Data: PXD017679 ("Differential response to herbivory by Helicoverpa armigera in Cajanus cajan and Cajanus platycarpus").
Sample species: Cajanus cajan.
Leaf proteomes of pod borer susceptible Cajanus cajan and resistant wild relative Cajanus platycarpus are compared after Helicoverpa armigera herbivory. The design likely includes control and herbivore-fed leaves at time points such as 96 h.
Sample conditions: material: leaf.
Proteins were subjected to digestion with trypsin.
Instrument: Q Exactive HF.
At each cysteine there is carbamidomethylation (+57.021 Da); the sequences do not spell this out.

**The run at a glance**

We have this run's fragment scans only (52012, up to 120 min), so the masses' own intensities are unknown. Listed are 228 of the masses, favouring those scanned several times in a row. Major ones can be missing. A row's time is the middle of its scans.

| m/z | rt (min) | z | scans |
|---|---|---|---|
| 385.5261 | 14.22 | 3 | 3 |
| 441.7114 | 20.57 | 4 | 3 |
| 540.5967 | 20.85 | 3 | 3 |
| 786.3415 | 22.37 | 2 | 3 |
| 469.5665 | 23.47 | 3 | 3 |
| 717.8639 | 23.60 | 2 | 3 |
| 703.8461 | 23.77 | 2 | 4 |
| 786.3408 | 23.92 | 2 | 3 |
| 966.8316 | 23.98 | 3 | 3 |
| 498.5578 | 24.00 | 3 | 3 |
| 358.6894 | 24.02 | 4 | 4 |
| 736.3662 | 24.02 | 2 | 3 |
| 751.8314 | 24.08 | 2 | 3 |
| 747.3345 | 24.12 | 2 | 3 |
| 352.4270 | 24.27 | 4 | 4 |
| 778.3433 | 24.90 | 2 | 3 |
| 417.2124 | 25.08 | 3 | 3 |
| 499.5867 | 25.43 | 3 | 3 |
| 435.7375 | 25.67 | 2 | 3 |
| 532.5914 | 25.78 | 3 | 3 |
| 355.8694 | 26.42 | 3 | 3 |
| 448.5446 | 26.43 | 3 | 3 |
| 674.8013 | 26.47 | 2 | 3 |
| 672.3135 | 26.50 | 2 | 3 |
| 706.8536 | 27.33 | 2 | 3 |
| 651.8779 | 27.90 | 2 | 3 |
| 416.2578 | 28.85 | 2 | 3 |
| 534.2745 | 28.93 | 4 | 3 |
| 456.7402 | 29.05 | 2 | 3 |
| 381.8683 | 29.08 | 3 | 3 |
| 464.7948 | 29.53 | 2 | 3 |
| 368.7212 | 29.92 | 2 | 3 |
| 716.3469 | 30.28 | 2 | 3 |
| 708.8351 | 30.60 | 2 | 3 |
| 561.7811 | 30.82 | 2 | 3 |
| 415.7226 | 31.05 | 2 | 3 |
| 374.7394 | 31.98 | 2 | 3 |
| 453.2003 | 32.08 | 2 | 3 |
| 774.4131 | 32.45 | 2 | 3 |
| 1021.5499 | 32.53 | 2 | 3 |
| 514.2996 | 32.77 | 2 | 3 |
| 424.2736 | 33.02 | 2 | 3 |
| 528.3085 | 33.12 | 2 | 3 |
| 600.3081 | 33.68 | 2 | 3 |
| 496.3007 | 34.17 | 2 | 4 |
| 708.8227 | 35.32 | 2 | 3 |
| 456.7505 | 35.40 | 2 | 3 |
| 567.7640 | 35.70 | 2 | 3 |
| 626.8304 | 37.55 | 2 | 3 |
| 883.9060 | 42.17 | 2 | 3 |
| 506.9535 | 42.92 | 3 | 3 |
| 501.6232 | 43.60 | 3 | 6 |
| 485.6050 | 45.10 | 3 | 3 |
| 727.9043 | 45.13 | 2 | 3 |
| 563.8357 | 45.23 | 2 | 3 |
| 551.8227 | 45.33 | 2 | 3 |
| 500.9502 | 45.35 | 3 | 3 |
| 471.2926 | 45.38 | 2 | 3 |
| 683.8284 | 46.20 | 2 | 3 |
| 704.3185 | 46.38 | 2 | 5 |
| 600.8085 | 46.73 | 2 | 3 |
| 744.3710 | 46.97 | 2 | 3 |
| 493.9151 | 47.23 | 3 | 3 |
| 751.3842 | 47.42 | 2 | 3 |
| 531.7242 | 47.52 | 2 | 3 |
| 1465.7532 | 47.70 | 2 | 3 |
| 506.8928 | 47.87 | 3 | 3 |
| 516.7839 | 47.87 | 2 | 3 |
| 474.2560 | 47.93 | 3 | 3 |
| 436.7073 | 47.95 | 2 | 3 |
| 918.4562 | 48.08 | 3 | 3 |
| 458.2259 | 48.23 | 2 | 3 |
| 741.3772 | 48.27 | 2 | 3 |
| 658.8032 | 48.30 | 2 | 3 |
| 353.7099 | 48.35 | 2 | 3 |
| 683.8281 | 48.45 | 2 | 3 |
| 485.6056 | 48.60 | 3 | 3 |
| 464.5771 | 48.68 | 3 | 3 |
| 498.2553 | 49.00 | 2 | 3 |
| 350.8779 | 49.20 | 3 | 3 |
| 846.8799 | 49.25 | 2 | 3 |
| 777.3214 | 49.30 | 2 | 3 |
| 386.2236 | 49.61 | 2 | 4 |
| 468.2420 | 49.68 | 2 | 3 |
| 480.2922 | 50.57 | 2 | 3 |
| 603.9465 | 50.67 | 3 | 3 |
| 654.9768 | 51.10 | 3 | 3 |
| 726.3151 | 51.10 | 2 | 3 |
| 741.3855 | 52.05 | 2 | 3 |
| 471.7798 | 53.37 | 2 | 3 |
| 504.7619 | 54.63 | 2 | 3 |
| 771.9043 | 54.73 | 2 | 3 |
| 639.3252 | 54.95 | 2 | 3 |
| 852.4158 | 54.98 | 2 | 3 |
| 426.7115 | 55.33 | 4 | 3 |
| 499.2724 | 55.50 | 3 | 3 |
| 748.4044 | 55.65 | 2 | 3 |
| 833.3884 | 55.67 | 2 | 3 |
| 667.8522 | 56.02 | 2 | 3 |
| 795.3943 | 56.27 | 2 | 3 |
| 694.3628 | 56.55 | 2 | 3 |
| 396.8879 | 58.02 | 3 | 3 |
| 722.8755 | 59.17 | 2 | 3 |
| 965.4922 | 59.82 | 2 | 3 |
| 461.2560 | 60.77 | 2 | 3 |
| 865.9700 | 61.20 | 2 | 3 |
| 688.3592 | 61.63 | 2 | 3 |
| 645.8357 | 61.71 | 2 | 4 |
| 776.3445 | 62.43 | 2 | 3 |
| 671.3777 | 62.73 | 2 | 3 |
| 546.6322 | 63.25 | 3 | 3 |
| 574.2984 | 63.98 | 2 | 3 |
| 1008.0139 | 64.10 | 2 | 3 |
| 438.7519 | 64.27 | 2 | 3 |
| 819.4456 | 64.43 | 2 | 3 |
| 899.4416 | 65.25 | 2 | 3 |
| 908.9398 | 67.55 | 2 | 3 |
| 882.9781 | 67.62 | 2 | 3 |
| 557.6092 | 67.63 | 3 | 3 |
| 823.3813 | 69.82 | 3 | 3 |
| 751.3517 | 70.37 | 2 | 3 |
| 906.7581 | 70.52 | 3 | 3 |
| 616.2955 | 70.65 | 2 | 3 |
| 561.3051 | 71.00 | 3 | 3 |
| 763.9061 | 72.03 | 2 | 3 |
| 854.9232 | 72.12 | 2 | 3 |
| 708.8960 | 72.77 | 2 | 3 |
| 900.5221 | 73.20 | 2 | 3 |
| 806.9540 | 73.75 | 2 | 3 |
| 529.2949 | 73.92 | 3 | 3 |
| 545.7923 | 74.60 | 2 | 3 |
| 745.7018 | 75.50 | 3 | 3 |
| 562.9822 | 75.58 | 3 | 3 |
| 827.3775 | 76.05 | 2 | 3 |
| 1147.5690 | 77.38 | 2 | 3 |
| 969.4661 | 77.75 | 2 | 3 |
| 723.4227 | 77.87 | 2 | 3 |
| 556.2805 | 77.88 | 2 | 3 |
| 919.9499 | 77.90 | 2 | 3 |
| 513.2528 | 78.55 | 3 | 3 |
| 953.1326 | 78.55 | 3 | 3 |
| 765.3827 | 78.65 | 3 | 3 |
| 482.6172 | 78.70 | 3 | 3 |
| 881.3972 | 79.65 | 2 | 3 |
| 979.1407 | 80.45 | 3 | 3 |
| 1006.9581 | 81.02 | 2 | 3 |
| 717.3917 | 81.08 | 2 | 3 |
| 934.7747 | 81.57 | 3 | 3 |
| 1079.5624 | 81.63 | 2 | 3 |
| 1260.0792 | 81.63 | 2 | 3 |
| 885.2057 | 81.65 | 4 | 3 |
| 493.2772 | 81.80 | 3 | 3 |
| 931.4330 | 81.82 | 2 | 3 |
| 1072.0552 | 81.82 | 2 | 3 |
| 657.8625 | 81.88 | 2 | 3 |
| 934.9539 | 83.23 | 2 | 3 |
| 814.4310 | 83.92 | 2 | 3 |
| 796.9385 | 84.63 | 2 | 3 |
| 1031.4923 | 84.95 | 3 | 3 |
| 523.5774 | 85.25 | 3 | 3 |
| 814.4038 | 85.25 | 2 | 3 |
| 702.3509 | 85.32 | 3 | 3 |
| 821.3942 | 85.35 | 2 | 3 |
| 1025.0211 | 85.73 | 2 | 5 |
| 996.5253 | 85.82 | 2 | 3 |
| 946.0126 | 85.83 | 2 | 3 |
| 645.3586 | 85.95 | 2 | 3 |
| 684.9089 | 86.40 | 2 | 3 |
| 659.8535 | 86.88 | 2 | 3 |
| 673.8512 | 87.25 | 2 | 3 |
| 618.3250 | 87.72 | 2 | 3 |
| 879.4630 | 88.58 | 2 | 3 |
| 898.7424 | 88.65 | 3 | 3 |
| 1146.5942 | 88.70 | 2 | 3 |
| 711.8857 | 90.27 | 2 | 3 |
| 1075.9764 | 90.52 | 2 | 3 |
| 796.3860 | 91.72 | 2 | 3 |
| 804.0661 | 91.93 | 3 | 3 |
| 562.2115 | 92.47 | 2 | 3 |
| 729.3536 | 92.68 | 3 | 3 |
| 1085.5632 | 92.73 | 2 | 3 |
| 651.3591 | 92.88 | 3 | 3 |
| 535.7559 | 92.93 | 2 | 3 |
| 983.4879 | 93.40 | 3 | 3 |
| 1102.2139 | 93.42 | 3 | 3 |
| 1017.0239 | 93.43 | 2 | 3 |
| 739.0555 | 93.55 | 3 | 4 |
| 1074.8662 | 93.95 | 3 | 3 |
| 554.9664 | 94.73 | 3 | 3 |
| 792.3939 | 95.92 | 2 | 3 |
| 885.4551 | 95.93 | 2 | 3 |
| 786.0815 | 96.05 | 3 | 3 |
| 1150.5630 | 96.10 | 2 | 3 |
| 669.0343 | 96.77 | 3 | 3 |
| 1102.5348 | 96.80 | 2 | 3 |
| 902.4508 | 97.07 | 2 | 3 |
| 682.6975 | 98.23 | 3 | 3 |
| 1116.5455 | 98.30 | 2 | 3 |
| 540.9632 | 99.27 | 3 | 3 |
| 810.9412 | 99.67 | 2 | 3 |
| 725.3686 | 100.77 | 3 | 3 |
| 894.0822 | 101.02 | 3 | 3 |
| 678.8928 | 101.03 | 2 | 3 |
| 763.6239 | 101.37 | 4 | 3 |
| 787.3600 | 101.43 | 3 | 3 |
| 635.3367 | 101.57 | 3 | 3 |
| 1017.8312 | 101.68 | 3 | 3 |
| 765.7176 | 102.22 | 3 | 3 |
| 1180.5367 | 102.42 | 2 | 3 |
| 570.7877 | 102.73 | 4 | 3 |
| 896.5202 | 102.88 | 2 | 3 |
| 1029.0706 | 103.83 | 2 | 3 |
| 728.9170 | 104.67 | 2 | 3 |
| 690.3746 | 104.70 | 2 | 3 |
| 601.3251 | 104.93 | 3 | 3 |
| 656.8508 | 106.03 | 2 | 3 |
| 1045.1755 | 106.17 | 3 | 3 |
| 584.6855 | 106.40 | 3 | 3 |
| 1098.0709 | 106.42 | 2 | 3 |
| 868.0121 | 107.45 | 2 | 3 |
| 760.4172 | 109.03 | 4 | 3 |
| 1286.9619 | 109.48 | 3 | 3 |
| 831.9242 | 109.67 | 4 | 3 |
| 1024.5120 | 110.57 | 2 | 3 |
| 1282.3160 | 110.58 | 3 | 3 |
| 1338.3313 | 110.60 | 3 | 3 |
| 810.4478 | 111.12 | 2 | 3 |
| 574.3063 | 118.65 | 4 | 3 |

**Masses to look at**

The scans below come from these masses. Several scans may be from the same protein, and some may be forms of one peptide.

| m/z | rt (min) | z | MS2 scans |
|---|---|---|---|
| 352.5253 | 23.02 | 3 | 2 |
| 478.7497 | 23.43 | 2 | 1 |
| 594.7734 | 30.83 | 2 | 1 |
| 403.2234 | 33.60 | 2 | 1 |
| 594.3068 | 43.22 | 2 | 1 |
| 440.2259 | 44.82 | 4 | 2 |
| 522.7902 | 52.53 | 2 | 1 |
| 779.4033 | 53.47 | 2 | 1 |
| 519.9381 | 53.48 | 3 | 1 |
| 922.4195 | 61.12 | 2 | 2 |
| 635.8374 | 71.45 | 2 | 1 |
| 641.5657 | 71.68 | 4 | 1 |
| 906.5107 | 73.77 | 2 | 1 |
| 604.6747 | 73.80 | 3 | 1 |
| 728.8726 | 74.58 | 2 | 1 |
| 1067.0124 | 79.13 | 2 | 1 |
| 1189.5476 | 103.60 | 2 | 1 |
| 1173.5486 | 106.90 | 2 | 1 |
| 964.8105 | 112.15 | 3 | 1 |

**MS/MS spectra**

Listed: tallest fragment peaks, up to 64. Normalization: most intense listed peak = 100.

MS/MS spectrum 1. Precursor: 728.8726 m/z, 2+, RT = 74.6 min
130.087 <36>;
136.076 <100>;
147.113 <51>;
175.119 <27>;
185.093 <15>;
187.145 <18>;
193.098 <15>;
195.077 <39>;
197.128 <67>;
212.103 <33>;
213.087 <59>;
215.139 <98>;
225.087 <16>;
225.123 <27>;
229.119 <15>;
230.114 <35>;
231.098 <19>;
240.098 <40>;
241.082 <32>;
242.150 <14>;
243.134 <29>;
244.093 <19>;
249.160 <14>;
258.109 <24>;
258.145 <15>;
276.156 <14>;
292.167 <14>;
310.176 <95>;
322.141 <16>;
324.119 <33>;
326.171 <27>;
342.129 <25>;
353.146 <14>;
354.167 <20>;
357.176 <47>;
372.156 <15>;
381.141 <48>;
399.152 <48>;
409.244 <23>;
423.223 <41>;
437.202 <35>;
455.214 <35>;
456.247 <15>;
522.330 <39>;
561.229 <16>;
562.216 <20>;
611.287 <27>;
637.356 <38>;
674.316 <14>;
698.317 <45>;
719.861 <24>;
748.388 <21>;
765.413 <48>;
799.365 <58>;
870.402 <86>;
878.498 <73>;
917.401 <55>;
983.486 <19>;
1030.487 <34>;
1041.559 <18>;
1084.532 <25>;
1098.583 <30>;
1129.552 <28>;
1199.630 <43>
Assignment: QETGYLQDLVYK
Match confidence: secure
Protein: Maintenance of Photosystem II under High light 2 C-terminal domain-containing protein (KK1_047035, A0A151QPU1)
Peak identities:
y1-NH3: 130.087
immonium Y: 136.076
y1: 147.113
int(ET-H2O): 213.087
int(DL): 229.119
a2: 230.114
int(ET): 231.098
b2-H2O: 240.098
b2-NH3: 241.082
int(LQ): 242.150
int(QD): 244.093
b2: 258.109
y2-H2O: 292.167
y2: 310.176
int(TGY): 322.141
b3-NH3: 342.129
int(LQD): 357.176
b4-NH3: 399.152
y3: 409.244
int(QDLV): 456.247
y4: 522.330
b5-H2O: 561.229
b5-NH3: 562.216
y5: 637.356
b6-H2O: 674.316
p-H2O²⁺: 719.861
y6-NH3: 748.388
y6: 765.413
y7: 878.498
b8-H2O: 917.401
b9-H2O: 1030.487
y8: 1041.559
y9: 1098.583
b10-H2O: 1129.552
y10: 1199.630

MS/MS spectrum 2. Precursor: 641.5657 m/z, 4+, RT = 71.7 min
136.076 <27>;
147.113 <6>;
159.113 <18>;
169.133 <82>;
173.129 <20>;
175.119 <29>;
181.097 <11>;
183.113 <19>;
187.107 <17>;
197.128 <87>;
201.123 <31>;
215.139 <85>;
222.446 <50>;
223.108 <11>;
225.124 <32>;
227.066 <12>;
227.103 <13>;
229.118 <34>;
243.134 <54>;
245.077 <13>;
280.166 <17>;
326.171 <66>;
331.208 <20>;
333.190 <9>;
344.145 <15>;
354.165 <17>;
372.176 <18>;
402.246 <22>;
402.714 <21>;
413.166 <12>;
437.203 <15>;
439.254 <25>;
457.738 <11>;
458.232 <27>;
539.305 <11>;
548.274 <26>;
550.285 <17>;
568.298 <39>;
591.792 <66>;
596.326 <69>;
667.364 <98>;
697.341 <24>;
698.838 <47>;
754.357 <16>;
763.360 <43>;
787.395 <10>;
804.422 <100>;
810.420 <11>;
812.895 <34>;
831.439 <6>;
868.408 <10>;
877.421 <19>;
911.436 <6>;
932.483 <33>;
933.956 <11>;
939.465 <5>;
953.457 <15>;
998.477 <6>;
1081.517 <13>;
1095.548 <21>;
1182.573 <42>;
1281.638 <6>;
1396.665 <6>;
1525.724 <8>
Assignment: ELEPVELEVEDVSYQHAGHAGVR
Match confidence: secure
Protein: Fe-S metabolism associated domain-containing protein (KK1_021473, A0A151UD04)
Peak identities:
immonium Y: 136.076
int(VS-CO): 159.113
int(PV-CO): 169.133
y1: 175.119
int(VS): 187.107
int(PV): 197.128
int(VE-CO): 201.123
a2: 215.139
b2-H2O: 225.124
int(ED-H2O): 227.066
int(EP): 227.103
int(VE): 229.118
b2: 243.134
int(ED): 245.077
int(EPV): 326.171
y3: 331.208
int(VED): 344.145
b3-H2O: 354.165
b3: 372.176
y4: 402.246
y8²⁺: 402.714
int(LEPV): 439.254
y9-NH3²⁺: 458.232
y5: 539.305
y10²⁺: 548.274
b5-H2O: 550.285
b5: 568.298
y11²⁺: 591.792
y6: 596.326
y7: 667.364
b6: 697.341
y13²⁺: 698.838
y14-H2O²⁺: 754.357
y14²⁺: 763.360
y8-NH3: 787.395
y8: 804.422
b7: 810.420
y15²⁺: 812.895
y16-H2O²⁺: 868.408
y16²⁺: 877.421
y9: 932.483
y17²⁺: 933.956
b8: 939.465
y18²⁺: 998.477
y10: 1095.548
y11: 1182.573
y12: 1281.638
y13: 1396.665
y14: 1525.724

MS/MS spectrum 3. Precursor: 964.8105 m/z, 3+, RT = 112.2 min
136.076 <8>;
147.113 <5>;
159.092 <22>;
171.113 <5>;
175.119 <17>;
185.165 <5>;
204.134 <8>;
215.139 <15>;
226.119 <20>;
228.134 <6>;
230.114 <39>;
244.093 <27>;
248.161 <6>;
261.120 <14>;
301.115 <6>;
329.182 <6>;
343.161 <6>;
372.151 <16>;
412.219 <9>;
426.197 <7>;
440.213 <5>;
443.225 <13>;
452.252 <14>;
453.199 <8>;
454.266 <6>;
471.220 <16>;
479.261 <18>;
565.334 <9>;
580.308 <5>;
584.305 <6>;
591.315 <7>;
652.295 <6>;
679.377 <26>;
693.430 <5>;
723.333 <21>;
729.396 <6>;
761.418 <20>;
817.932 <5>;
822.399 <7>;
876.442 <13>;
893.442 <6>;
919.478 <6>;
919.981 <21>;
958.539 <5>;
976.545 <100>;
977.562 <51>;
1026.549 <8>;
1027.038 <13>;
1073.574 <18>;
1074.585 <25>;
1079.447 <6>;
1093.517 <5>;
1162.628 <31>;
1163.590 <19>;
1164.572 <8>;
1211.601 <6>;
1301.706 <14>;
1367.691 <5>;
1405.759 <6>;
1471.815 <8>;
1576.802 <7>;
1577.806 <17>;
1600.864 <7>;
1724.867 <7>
Assignment: AGDQVLYTSSFFGDELWPADKLGFTK
Match confidence: probable
Protein: Rubredoxin-like domain-containing protein (KK1_025421, A0A151SD52)
Peak identities:
immonium Y: 136.076
y1: 147.113
immonium W: 159.092
b3: 244.093
y2: 248.161
int(GDQ): 301.115
int(DQV): 343.161
b4: 372.151
int(PADK): 412.219
a5: 443.225
y4: 452.252
b5: 471.220
y5: 565.334
b6: 584.305
y6: 693.430
y9-H2O: 958.539
y9: 976.545
y10: 1162.628
y21²⁺: 1211.601
y14: 1576.802

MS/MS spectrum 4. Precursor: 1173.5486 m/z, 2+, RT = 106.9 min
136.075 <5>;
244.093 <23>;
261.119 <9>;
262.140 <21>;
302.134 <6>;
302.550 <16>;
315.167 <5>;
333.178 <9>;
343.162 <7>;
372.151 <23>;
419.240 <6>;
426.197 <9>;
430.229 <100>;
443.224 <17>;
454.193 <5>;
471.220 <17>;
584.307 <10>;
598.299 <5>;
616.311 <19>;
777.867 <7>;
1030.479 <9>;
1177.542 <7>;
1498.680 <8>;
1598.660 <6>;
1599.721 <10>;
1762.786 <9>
Against scan 3, this peptide measures about 546.33 Da lighter. The peaks in common include scan 3's b3, b4, b5 and b6. Moved by the same mass: that scan's y9 to 430.229 (y4 here), y10 to 616.311 (y5 here), y14 to 1030.479 (y9 here).
Assignment: AGDQVLYTSSFFGDELWPADK
Match confidence: secure
Protein: Rubredoxin-like domain-containing protein (KK1_025421, A0A151SD52)
Peak identities:
immonium Y: 136.075
b3: 244.093
y2: 262.140
y3-H2O: 315.167
y3: 333.178
int(DQV): 343.162
b4: 372.151
y4: 430.229
a5: 443.224
b5-NH3: 454.193
b5: 471.220
b6: 584.307
y5-H2O: 598.299
y5: 616.311
y9: 1030.479
y10: 1177.542
y13: 1498.680
y14: 1599.721
y15: 1762.786

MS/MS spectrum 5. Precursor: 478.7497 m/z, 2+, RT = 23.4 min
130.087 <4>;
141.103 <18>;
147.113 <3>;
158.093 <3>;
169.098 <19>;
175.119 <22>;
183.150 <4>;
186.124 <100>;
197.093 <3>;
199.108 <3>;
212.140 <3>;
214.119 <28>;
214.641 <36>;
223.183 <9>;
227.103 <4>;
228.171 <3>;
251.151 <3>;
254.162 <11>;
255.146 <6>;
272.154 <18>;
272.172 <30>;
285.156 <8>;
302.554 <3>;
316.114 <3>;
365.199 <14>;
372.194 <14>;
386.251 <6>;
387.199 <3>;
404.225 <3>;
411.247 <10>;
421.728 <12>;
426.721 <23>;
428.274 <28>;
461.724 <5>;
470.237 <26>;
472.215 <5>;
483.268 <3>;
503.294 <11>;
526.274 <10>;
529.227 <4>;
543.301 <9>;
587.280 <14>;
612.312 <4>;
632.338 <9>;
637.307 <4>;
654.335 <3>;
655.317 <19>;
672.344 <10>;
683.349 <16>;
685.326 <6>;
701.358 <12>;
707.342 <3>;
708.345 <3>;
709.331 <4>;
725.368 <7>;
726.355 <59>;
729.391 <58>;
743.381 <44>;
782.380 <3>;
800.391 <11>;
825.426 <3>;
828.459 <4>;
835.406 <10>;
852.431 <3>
Assignment: NVAEDRPR
Match confidence: secure
Protein: RRM domain-containing protein (KK1_011575, A0A151TE70)
Peak identities:
y1-NH3: 158.093
y1: 175.119
a2: 186.124
b2-NH3: 197.093
b2: 214.119
y2-H2O: 254.162
y2-NH3: 255.146
y4²⁺: 272.154
y2: 272.172
b3: 285.156
int(AED): 316.114
y6²⁺: 372.194
y3-NH3: 411.247
y7²⁺: 421.728
y3: 428.274
p-NH3²⁺: 470.237
int(AEDR): 472.215
y4-NH3: 526.274
b5: 529.227
y4: 543.301
y5-H2O: 654.335
y5-NH3: 655.317
y5: 672.344
b6: 685.326
y6-H2O: 725.368
y6-NH3: 726.355
y6: 743.381
b7: 782.380
y7-NH3: 825.426

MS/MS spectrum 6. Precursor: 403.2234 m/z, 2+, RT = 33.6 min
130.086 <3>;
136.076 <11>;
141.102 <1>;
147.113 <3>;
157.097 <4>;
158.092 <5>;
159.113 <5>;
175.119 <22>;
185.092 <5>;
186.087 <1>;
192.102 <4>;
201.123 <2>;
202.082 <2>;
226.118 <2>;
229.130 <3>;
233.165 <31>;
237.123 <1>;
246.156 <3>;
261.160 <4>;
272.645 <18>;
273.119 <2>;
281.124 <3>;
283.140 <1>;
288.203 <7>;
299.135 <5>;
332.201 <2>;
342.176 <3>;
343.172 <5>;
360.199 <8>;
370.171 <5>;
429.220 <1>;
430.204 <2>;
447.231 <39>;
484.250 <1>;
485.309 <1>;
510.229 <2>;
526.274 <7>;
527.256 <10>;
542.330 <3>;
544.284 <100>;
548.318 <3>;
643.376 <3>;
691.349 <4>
Assignment: unknown

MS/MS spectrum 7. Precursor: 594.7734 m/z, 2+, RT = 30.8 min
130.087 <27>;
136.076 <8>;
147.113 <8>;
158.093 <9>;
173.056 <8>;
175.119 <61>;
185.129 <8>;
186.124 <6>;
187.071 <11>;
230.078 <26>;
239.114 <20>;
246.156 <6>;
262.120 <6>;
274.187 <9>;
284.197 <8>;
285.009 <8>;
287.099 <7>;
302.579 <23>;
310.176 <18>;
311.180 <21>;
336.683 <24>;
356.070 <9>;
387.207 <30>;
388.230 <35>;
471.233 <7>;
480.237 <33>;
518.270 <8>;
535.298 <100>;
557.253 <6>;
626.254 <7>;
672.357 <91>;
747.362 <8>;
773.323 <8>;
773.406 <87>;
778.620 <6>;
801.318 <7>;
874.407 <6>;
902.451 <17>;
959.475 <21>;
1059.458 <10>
Assignment: GGDGETHFNVR
Match confidence: secure
Protein: Fe-S metabolism associated domain-containing protein (KK1_021473, A0A151UD04)
Peak identities:
y1-NH3: 158.093
int(GD): 173.056
y1: 175.119
int(GE): 187.071
b3: 230.078
int(TH): 239.114
int(FN): 262.120
y2: 274.187
b4: 287.099
y5²⁺: 336.683
y6²⁺: 387.207
y3: 388.230
y8-H2O²⁺: 471.233
y8²⁺: 480.237
y4-NH3: 518.270
y4: 535.298
y10-H2O²⁺: 557.253
y5: 672.357
a8: 773.323
y6: 773.406
b8: 801.318
y7: 902.451
y8: 959.475

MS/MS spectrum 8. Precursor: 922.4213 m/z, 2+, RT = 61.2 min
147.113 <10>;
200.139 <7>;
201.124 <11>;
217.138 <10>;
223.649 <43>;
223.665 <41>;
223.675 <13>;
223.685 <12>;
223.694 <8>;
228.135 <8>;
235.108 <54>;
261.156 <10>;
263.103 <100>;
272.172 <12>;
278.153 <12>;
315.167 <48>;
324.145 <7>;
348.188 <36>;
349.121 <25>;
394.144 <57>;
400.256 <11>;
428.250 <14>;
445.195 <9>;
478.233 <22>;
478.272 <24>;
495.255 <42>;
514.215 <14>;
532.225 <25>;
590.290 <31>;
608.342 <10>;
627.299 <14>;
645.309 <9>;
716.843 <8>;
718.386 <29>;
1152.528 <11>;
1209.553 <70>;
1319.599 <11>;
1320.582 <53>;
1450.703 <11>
Assignment: none found

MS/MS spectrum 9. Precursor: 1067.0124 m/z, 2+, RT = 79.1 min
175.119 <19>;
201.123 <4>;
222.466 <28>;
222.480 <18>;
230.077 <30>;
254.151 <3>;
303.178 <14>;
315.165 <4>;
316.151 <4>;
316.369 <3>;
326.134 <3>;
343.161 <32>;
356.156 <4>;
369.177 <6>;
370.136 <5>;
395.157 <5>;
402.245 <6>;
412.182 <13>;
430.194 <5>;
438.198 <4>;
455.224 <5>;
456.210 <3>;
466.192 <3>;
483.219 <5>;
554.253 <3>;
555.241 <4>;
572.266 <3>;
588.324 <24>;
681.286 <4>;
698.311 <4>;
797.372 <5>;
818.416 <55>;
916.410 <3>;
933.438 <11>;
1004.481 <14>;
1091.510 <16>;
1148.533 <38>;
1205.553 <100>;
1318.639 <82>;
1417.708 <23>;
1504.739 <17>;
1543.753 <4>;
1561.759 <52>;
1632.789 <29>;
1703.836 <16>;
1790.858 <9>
Assignment: NDLSAAGSVLGGGTDTEWVQR
Match confidence: secure
Protein: Maintenance of Photosystem II under High light 2 C-terminal domain-containing protein (KK1_047035, A0A151QPU1)
Peak identities:
y1: 175.119
int(LS): 201.123
b2: 230.077
y2: 303.178
a3: 315.165
int(DLS): 316.151
b3-NH3: 326.134
b3: 343.161
y3: 402.245
b4-H2O: 412.182
b4: 430.194
b5-H2O: 483.219
b6-H2O: 554.253
b6-NH3: 555.241
b6: 572.266
y4: 588.324
b8-H2O: 698.311
b9-H2O: 797.372
y6: 818.416
y7-NH3: 916.410
y7: 933.438
y9: 1091.510
y10: 1148.533
y11: 1205.553
y12: 1318.639
y13: 1417.708
y14: 1504.739
y15-H2O: 1543.753
y15: 1561.759
y16: 1632.789
y17: 1703.836
y18: 1790.858

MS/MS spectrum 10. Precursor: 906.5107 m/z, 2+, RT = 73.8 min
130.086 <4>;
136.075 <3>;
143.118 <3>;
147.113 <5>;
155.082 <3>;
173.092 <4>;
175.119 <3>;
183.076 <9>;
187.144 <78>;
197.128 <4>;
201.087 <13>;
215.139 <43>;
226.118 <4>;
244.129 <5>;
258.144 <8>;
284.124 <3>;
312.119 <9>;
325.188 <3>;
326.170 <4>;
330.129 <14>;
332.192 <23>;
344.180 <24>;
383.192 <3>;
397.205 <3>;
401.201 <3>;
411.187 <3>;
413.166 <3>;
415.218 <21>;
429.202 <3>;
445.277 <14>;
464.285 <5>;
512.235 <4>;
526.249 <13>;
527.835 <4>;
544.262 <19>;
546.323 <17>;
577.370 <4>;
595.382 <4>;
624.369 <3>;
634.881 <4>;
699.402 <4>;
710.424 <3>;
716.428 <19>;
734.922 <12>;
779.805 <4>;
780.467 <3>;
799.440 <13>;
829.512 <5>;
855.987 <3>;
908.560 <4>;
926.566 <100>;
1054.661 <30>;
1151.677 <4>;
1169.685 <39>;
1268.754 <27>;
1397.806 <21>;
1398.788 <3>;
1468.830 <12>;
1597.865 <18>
Assignment: TIEAEVDKPLGLTLGQK
Match confidence: secure
Protein: Rubredoxin-like domain-containing protein (KK1_025421, A0A151SD52)
Peak identities:
y1-NH3: 130.086
y1: 147.113
int(EA-CO): 173.092
int(EA-H2O): 183.076
a2: 187.144
b2-H2O: 197.128
int(EA): 201.087
b2: 215.139
int(DK): 244.129
y2-NH3: 258.144
int(EAE-H2O): 312.119
b3-H2O: 326.170
int(EAE): 330.129
y3: 332.192
b3: 344.180
b4-H2O: 397.205
b4: 415.218
y4: 445.277
b5-H2O: 526.249
y10²⁺: 527.835
b5: 544.262
y5: 546.323
int(PLGLTL): 595.382
y12²⁺: 634.881
y13²⁺: 699.402
y7: 716.428
y14²⁺: 734.922
y15²⁺: 799.440
y8: 829.512
y16²⁺: 855.987
y9-H2O: 908.560
y9: 926.566
y10: 1054.661
y11-H2O: 1151.677
y11: 1169.685
y12: 1268.754
y13: 1397.806
y14: 1468.830
y15: 1597.865

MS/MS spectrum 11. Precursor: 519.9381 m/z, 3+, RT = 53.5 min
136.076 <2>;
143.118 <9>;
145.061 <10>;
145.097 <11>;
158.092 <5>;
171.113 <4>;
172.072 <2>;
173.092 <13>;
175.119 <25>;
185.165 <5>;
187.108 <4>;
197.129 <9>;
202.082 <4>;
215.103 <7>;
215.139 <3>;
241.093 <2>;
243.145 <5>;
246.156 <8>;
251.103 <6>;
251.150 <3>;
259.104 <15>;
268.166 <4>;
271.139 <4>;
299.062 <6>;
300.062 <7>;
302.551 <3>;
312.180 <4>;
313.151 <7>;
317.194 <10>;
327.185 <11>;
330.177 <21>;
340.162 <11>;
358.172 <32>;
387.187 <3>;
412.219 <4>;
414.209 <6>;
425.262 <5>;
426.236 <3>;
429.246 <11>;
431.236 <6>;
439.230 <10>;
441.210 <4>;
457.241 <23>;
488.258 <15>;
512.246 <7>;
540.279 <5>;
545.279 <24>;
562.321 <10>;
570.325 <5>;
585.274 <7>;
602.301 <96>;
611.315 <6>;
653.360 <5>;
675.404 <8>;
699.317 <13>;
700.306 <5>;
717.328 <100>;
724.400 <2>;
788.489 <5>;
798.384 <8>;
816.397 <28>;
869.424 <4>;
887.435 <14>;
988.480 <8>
Assignment: SGGGVVITAVDGGGNAAR
Match confidence: secure
Protein: Rubredoxin-like domain-containing protein (KK1_025421, A0A151SD52)
Peak identities:
int(AV-CO): 143.118
b2: 145.061
int(TA-CO): 145.097
y1-NH3: 158.092
int(AV): 171.113
int(GN): 172.072
int(TA): 173.092
y1: 175.119
int(VD-CO): 187.108
int(IT-H2O): 197.129
b3: 202.082
int(VD): 215.103
int(IT): 215.139
b4-H2O: 241.093
y2: 246.156
b4: 259.104
int(GGGV): 271.139
y3: 317.194
a5: 330.177
b5-H2O: 340.162
b5: 358.172
int(TAVD): 387.187
y4-NH3: 414.209
a6: 429.246
y4: 431.236
b6-H2O: 439.230
b6: 457.241
y5: 488.258
y6: 545.279
b7: 570.325
y7-NH3: 585.274
y7: 602.301
b8-H2O: 653.360
y8-H2O: 699.317
y8-NH3: 700.306
y8: 717.328
b9-H2O: 724.400
y9-H2O: 798.384
y9: 816.397
y10-H2O: 869.424
y10: 887.435
y11: 988.480

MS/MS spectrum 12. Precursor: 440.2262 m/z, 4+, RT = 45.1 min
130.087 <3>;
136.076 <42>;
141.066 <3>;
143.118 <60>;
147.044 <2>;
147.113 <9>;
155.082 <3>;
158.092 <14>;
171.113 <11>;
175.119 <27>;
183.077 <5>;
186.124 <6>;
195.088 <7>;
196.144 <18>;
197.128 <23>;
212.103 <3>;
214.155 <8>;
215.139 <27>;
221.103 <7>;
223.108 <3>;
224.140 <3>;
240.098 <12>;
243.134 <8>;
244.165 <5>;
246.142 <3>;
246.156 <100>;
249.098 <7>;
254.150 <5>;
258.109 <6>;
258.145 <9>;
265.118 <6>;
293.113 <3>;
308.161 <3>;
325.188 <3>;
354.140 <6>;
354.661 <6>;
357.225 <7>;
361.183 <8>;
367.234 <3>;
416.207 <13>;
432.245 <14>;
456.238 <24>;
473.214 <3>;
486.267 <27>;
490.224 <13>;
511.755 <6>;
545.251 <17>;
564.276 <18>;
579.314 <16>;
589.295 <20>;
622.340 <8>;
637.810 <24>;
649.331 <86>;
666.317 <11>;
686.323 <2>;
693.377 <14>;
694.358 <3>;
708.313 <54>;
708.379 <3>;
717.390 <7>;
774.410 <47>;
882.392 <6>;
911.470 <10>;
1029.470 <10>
Assignment: LEQIFSEHGKVEDAR
Match confidence: secure
Protein: RRM domain-containing protein (KK1_011575, A0A151TE70)
Peak identities:
y1-NH3: 158.092
y1: 175.119
a2: 215.139
b2: 243.134
y2: 246.156
int(SEH): 354.140
y3: 361.183
y8²⁺: 456.238
y4: 490.224
y9-H2O²⁺: 511.755
y10²⁺: 564.276
y5: 589.295
y11²⁺: 637.810
y12²⁺: 694.358
y6: 717.390
y7: 774.410
y8: 911.470

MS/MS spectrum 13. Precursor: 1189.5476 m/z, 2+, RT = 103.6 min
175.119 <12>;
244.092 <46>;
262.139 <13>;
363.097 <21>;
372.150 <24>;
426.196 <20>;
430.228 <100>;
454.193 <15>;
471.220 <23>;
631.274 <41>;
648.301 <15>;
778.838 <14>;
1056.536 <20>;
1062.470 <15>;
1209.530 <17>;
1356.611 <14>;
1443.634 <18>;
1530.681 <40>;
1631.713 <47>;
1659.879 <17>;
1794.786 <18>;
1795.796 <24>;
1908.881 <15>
Compared with scan 4, this peptide measures about 32.00 Da heavier. Shared peaks include scan 4's b3, b4, b5, y2 and y4. Moved by the same mass: that scan's y5 to 648.301, y9 to 1062.470, y10 to 1209.530, y13 to 1530.681, y14 to 1631.713.
Assignment: AGDQVLYTSSFFGDELW[Dioxidation]PADK
Match confidence: probable
Protein: Rubredoxin-like domain-containing protein (KK1_025421, A0A151SD52)
Peak identities:
b3: 244.092
y2: 262.139
b4: 372.150
y4: 430.228
b5-NH3: 454.193
b5: 471.220
y5-NH3: 631.274
y5: 648.301
y9: 1062.470
y10: 1209.530
y11: 1356.611
y12: 1443.634
y13: 1530.681
y14: 1631.713
y15: 1794.786
y15 13C: 1795.796

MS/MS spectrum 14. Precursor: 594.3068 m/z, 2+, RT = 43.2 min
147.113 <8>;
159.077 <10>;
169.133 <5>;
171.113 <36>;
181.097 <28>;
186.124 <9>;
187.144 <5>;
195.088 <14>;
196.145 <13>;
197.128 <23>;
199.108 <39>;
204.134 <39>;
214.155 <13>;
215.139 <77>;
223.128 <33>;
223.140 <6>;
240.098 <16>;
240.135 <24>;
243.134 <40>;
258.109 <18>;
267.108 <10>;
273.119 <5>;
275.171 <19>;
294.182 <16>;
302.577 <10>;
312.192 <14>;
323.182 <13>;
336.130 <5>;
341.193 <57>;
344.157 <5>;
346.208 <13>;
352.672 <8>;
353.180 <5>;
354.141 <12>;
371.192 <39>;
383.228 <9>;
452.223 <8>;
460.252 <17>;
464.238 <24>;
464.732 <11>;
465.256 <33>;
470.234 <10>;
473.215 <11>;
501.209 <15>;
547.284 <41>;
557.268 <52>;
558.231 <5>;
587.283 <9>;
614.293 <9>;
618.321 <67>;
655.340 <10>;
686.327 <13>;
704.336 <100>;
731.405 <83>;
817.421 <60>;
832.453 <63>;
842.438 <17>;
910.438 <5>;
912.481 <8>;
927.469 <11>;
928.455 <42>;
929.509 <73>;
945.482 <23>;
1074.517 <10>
Compared with scan 12, the neutral mass is about 570.28 Da lighter. Shared peaks include that scan's b2. Moved by the same mass, divided by the ion's charge: scan 12's y6 to 147.113 (y1 here), y7 to 204.134 (y2 here), y8 to 341.193 (y3 here), y11²⁺ to 352.672 (y6²⁺ here).
Assignment: LEQIFSEHGK
Match confidence: secure
Protein: RRM domain-containing protein (KK1_011575, A0A151TE70)
Peak identities:
y1: 147.113
y2-H2O: 186.124
int(HG): 195.088
y2: 204.134
a2: 215.139
int(EQ-H2O): 240.098
b2: 243.134
int(EQ): 258.109
int(EH): 267.108
y3-H2O: 323.182
int(SEH-H2O): 336.130
y3: 341.193
y6-NH3²⁺: 344.157
y6²⁺: 352.672
b3-H2O: 353.180
int(SEH): 354.141
b3: 371.192
y4-H2O: 452.223
y8-H2O²⁺: 464.238
y8-NH3²⁺: 464.732
y4: 470.234
int(FSEH): 501.209
y5: 557.268
y6-H2O: 686.327
y6: 704.336
y7: 817.421
y8-H2O: 927.469
y8-NH3: 928.455
y8: 945.482
y9: 1074.517

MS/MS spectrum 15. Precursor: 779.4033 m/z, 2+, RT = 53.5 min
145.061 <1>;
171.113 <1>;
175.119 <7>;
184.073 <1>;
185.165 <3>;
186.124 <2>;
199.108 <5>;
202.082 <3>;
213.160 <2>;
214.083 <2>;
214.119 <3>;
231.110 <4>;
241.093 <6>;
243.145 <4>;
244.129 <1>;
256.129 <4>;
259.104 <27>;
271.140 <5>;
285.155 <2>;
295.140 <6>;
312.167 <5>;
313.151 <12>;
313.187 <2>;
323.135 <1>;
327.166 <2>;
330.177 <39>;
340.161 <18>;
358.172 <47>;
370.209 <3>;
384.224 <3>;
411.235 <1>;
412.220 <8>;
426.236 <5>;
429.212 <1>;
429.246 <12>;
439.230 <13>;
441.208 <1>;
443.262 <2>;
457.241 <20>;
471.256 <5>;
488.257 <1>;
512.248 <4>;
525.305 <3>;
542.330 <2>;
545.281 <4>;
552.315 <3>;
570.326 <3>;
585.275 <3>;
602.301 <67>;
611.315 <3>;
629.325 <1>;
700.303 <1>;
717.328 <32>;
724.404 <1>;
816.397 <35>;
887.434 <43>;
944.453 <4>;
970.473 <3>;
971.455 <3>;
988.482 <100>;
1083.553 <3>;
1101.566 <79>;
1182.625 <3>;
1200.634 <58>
The same neutral mass as scan 11, in a different charge state and at about the same time. Shared peaks include scan 11's y1, y5, y6, y7, y8, y9, y10 and y11.
Assignment: SGGGVVITAVDGGGNAAR
Match confidence: secure
Protein: Rubredoxin-like domain-containing protein (KK1_025421, A0A151SD52)
Peak identities:
b2: 145.061
int(AV): 171.113
y1: 175.119
b3-H2O: 184.073
int(VI-CO): 185.165
b3: 202.082
int(VI): 213.160
int(GGV): 214.119
a4: 231.110
b4-H2O: 241.093
b4: 259.104
int(GGGV): 271.140
int(GGVV): 313.187
a5: 330.177
b5-H2O: 340.161
b5: 358.172
a6: 429.246
b6-H2O: 439.230
b6: 457.241
y5: 488.257
a7: 542.330
y6: 545.281
b7-H2O: 552.315
b7: 570.326
y7-NH3: 585.275
y7: 602.301
y8-NH3: 700.303
y8: 717.328
b9-H2O: 724.404
y9: 816.397
y10: 887.434
y11-H2O: 970.473
y11-NH3: 971.455
y11: 988.482
y12-H2O: 1083.553
y12: 1101.566
y13-H2O: 1182.625
y13: 1200.634

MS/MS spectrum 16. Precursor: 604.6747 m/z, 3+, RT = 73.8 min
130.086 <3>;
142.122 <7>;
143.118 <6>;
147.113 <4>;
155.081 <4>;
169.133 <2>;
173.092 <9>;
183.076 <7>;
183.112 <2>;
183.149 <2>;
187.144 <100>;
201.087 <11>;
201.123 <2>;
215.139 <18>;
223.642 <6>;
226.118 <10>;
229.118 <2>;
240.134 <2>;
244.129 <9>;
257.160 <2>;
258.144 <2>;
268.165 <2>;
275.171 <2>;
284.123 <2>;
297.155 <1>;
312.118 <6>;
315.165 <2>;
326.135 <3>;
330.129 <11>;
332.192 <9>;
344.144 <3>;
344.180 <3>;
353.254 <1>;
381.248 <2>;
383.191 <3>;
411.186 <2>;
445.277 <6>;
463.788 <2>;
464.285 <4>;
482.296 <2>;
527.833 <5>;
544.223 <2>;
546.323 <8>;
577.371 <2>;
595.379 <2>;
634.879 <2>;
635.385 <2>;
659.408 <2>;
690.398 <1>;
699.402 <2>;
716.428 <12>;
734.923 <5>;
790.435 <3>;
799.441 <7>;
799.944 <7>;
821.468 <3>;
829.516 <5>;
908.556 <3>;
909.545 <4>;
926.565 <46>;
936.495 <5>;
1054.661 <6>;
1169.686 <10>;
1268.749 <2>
The same neutral mass as scan 10, at another charge and at about the same time. Shared peaks include that scan's y10, y10²⁺, y11, y12, y12²⁺, y13²⁺, y14²⁺ and y15²⁺.
Assignment: TIEAEVDKPLGLTLGQK
Match confidence: secure
Protein: Rubredoxin-like domain-containing protein (KK1_025421, A0A151SD52)
Peak identities:
y1-NH3: 130.086
y1: 147.113
int(EA-CO): 173.092
int(EA-H2O): 183.076
a2: 187.144
int(EA): 201.087
int(EV-CO): 201.123
b2: 215.139
int(EV): 229.118
int(DK): 244.129
y2-H2O: 257.160
y2-NH3: 258.144
int(PLG): 268.165
y2: 275.171
int(EAE-H2O): 312.118
y3-NH3: 315.165
int(EVD-H2O): 326.135
int(EAE): 330.129
y3: 332.192
int(EVD): 344.144
b3: 344.180
int(PLGL): 381.248
y4: 445.277
y9²⁺: 463.788
int(PLGLT): 482.296
y10²⁺: 527.833
y5: 546.323
int(PLGLTL): 595.379
y12²⁺: 634.879
y12²⁺ 13C: 635.385
y6: 659.408
y13-H2O²⁺: 690.398
y13²⁺: 699.402
y7: 716.428
y14²⁺: 734.923
y15-H2O²⁺: 790.435
y15²⁺: 799.441
y15²⁺ 13C: 799.944
y8: 829.516
y9-H2O: 908.556
y9-NH3: 909.545
y9: 926.565
y10: 1054.661
y11: 1169.686
y12: 1268.749

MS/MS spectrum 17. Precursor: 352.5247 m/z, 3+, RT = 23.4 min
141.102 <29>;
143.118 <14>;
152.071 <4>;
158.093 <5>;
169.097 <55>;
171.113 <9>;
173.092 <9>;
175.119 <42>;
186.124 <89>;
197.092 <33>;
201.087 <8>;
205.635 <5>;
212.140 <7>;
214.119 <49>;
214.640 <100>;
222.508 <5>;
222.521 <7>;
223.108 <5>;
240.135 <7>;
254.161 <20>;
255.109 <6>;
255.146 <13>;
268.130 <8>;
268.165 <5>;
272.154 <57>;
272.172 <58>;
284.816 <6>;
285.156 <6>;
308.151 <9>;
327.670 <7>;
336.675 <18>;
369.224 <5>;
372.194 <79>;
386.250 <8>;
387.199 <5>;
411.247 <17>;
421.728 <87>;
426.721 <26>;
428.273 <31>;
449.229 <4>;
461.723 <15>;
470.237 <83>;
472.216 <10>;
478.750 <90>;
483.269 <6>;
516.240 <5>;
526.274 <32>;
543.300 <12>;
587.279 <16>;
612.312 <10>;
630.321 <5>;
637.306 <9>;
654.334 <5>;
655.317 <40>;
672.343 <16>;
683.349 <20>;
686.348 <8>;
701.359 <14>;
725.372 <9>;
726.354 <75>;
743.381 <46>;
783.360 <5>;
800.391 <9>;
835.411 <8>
Compared with scan 5, this peptide measures about 99.07 Da heavier. Shared peaks include that scan's y2, y3, y4, y4²⁺, y5, y6, y6²⁺ and y7²⁺.
Assignment: VNVAEDRPR
Match confidence: secure
Protein: RRM domain-containing protein (KK1_011575, A0A151TE70)
Peak identities:
int(VA-CO): 143.118
y1-NH3: 158.093
int(VA): 171.113
int(AE-CO): 173.092
y1: 175.119
a2: 186.124
b2-NH3: 197.092
int(AE): 201.087
b2: 214.119
y3²⁺: 214.640
y2-H2O: 254.161
y2-NH3: 255.146
y4²⁺: 272.154
y2: 272.172
int(NVA): 285.156
y5-H2O²⁺: 327.670
y5²⁺: 336.675
y6²⁺: 372.194
y3-NH3: 411.247
y7²⁺: 421.728
y3: 428.273
y8-NH3²⁺: 470.237
int(AEDR): 472.216
y8²⁺: 478.750
y4-NH3: 526.274
y4: 543.300
y5-H2O: 654.334
y5-NH3: 655.317
y5: 672.343
y6-H2O: 725.372
y6-NH3: 726.354
y6: 743.381

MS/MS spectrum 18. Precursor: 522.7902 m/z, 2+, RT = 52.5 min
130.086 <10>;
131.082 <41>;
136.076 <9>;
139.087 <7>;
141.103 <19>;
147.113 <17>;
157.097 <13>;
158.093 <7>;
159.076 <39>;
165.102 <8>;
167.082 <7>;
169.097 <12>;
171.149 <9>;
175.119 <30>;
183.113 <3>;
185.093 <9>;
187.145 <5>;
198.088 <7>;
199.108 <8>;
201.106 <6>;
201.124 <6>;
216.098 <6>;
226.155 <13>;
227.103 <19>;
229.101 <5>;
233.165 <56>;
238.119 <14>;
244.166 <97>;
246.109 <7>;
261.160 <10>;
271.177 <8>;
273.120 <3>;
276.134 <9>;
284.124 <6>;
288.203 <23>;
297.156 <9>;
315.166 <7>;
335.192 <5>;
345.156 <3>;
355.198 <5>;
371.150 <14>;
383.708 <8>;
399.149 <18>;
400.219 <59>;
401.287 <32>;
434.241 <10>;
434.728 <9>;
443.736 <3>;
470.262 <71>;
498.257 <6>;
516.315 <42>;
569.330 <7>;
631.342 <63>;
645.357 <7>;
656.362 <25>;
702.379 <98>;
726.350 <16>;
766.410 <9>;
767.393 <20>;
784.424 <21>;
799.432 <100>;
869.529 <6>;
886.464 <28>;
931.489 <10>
Assignment: LFQSVPEPK
Match confidence: secure
Protein: Fe-S metabolism associated domain-containing protein (KK1_021473, A0A151UD04)
Peak identities:
y1-NH3: 130.086
y1: 147.113
y2-H2O: 226.155
a2: 233.165
y2: 244.166
b2: 261.160
int(QSV-H2O): 297.156
int(QSV): 315.166
y3-H2O: 355.198
y7-H2O²⁺: 383.708
y4: 470.262
y5: 569.330
y6: 656.362
y7-H2O: 766.410
y7-NH3: 767.393
y7: 784.424
y8: 931.489

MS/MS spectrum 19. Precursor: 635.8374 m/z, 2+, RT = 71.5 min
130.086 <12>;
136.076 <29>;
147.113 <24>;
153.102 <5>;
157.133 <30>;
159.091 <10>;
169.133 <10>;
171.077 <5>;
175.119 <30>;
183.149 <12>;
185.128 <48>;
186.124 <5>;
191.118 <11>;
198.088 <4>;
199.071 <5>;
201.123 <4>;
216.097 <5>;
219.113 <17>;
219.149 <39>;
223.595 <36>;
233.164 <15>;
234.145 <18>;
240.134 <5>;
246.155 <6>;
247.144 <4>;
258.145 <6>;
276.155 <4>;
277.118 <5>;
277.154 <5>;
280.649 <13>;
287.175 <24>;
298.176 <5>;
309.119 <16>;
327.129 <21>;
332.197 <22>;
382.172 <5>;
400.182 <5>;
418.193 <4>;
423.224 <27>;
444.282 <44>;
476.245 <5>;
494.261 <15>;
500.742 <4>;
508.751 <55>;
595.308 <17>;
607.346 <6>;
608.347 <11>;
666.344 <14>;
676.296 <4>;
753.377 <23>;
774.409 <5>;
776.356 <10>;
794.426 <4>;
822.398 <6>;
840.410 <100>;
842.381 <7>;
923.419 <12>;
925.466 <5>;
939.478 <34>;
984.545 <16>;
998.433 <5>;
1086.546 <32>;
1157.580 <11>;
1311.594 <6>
Assignment: IAFVSSATAFEK
Match confidence: secure
Protein: Maintenance of Photosystem II under High light 2 C-terminal domain-containing protein (KK1_047035, A0A151QPU1)
Peak identities:
y1-NH3: 130.086
y1: 147.113
a2: 157.133
b2: 185.128
int(AF-CO): 191.118
int(AF): 219.113
int(FV-CO): 219.149
int(FV): 247.144
y2-H2O: 258.145
y2: 276.155
int(FE): 277.118
b3: 332.197
y3: 423.224
y4-H2O: 476.245
y4: 494.261
y5: 595.308
y6: 666.344
y7: 753.377
y8-H2O: 822.398
y8: 840.410
y9: 939.478
y10: 1086.546
y11: 1157.580

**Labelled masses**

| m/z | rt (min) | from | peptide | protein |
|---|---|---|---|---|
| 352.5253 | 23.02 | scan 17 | VNVAEDRPR | RRM domain-containing protein (A0A151TE70) |
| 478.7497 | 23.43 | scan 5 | NVAEDRPR | RRM domain-containing protein (A0A151TE70) |
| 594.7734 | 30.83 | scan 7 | GGDGETHFNVR | Fe-S metabolism associated domain-containing protein (A0A151UD04) |
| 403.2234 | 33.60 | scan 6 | unassigned | - |
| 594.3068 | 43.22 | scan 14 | LEQIFSEHGK | RRM domain-containing protein (A0A151TE70) |
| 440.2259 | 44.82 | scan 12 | LEQIFSEHGKVEDAR | RRM domain-containing protein (A0A151TE70) |
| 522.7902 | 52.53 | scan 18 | LFQSVPEPK | Fe-S metabolism associated domain-containing protein (A0A151UD04) |
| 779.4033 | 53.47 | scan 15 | SGGGVVITAVDGGGNAAR | Rubredoxin-like domain-containing protein (A0A151SD52) |
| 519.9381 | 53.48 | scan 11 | SGGGVVITAVDGGGNAAR | Rubredoxin-like domain-containing protein (A0A151SD52) |
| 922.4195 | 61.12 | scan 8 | unassigned | - |
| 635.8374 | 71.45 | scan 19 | IAFVSSATAFEK | Maintenance of Photosystem II under High light 2 C-terminal domain-containing protein (A0A151QPU1) |
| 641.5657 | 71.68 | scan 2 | ELEPVELEVEDVSYQHAGHAGVR | Fe-S metabolism associated domain-containing protein (A0A151UD04) |
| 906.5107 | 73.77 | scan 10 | TIEAEVDKPLGLTLGQK | Rubredoxin-like domain-containing protein (A0A151SD52) |
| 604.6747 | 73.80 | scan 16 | TIEAEVDKPLGLTLGQK | Rubredoxin-like domain-containing protein (A0A151SD52) |
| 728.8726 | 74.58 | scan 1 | QETGYLQDLVYK | Maintenance of Photosystem II under High light 2 C-terminal domain-containing protein (A0A151QPU1) |
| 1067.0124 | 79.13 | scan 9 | NDLSAAGSVLGGGTDTEWVQR | Maintenance of Photosystem II under High light 2 C-terminal domain-containing protein (A0A151QPU1) |
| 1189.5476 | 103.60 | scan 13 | AGDQVLYTSSFFGDELW[Dioxidation]PADK | Rubredoxin-like domain-containing protein (A0A151SD52) |
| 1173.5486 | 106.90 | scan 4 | AGDQVLYTSSFFGDELWPADK | Rubredoxin-like domain-containing protein (A0A151SD52) |
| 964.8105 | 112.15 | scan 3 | AGDQVLYTSSFFGDELWPADKLGFTK | Rubredoxin-like domain-containing protein (A0A151SD52) |

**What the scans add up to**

- Scans 1, 9 and 19: 3 peptides of Maintenance of Photosystem II under High light 2 C-terminal domain-containing protein (KK1_047035, A0A151QPU1). These scans cover residues 107-118, 129-149 and 191-202 of its 216 residues.
- Scans 2, 7 and 18: 3 peptides of Fe-S metabolism associated domain-containing protein (KK1_021473, A0A151UD04). These scans cover residues 82-90 and 234-267 of its 312 residues.
- Scans 3, 4, 10, 11, 13, 15 and 16: 4 peptides of Rubredoxin-like domain-containing protein (KK1_025421, A0A151SD52). These scans cover residues 89-123 and 128-153 of its 279 residues.
- Scans 5, 12, 14 and 17: 4 peptides of RRM domain-containing protein (KK1_011575, A0A151TE70). These scans cover residues 213-227 and 270-278 of its 282 residues.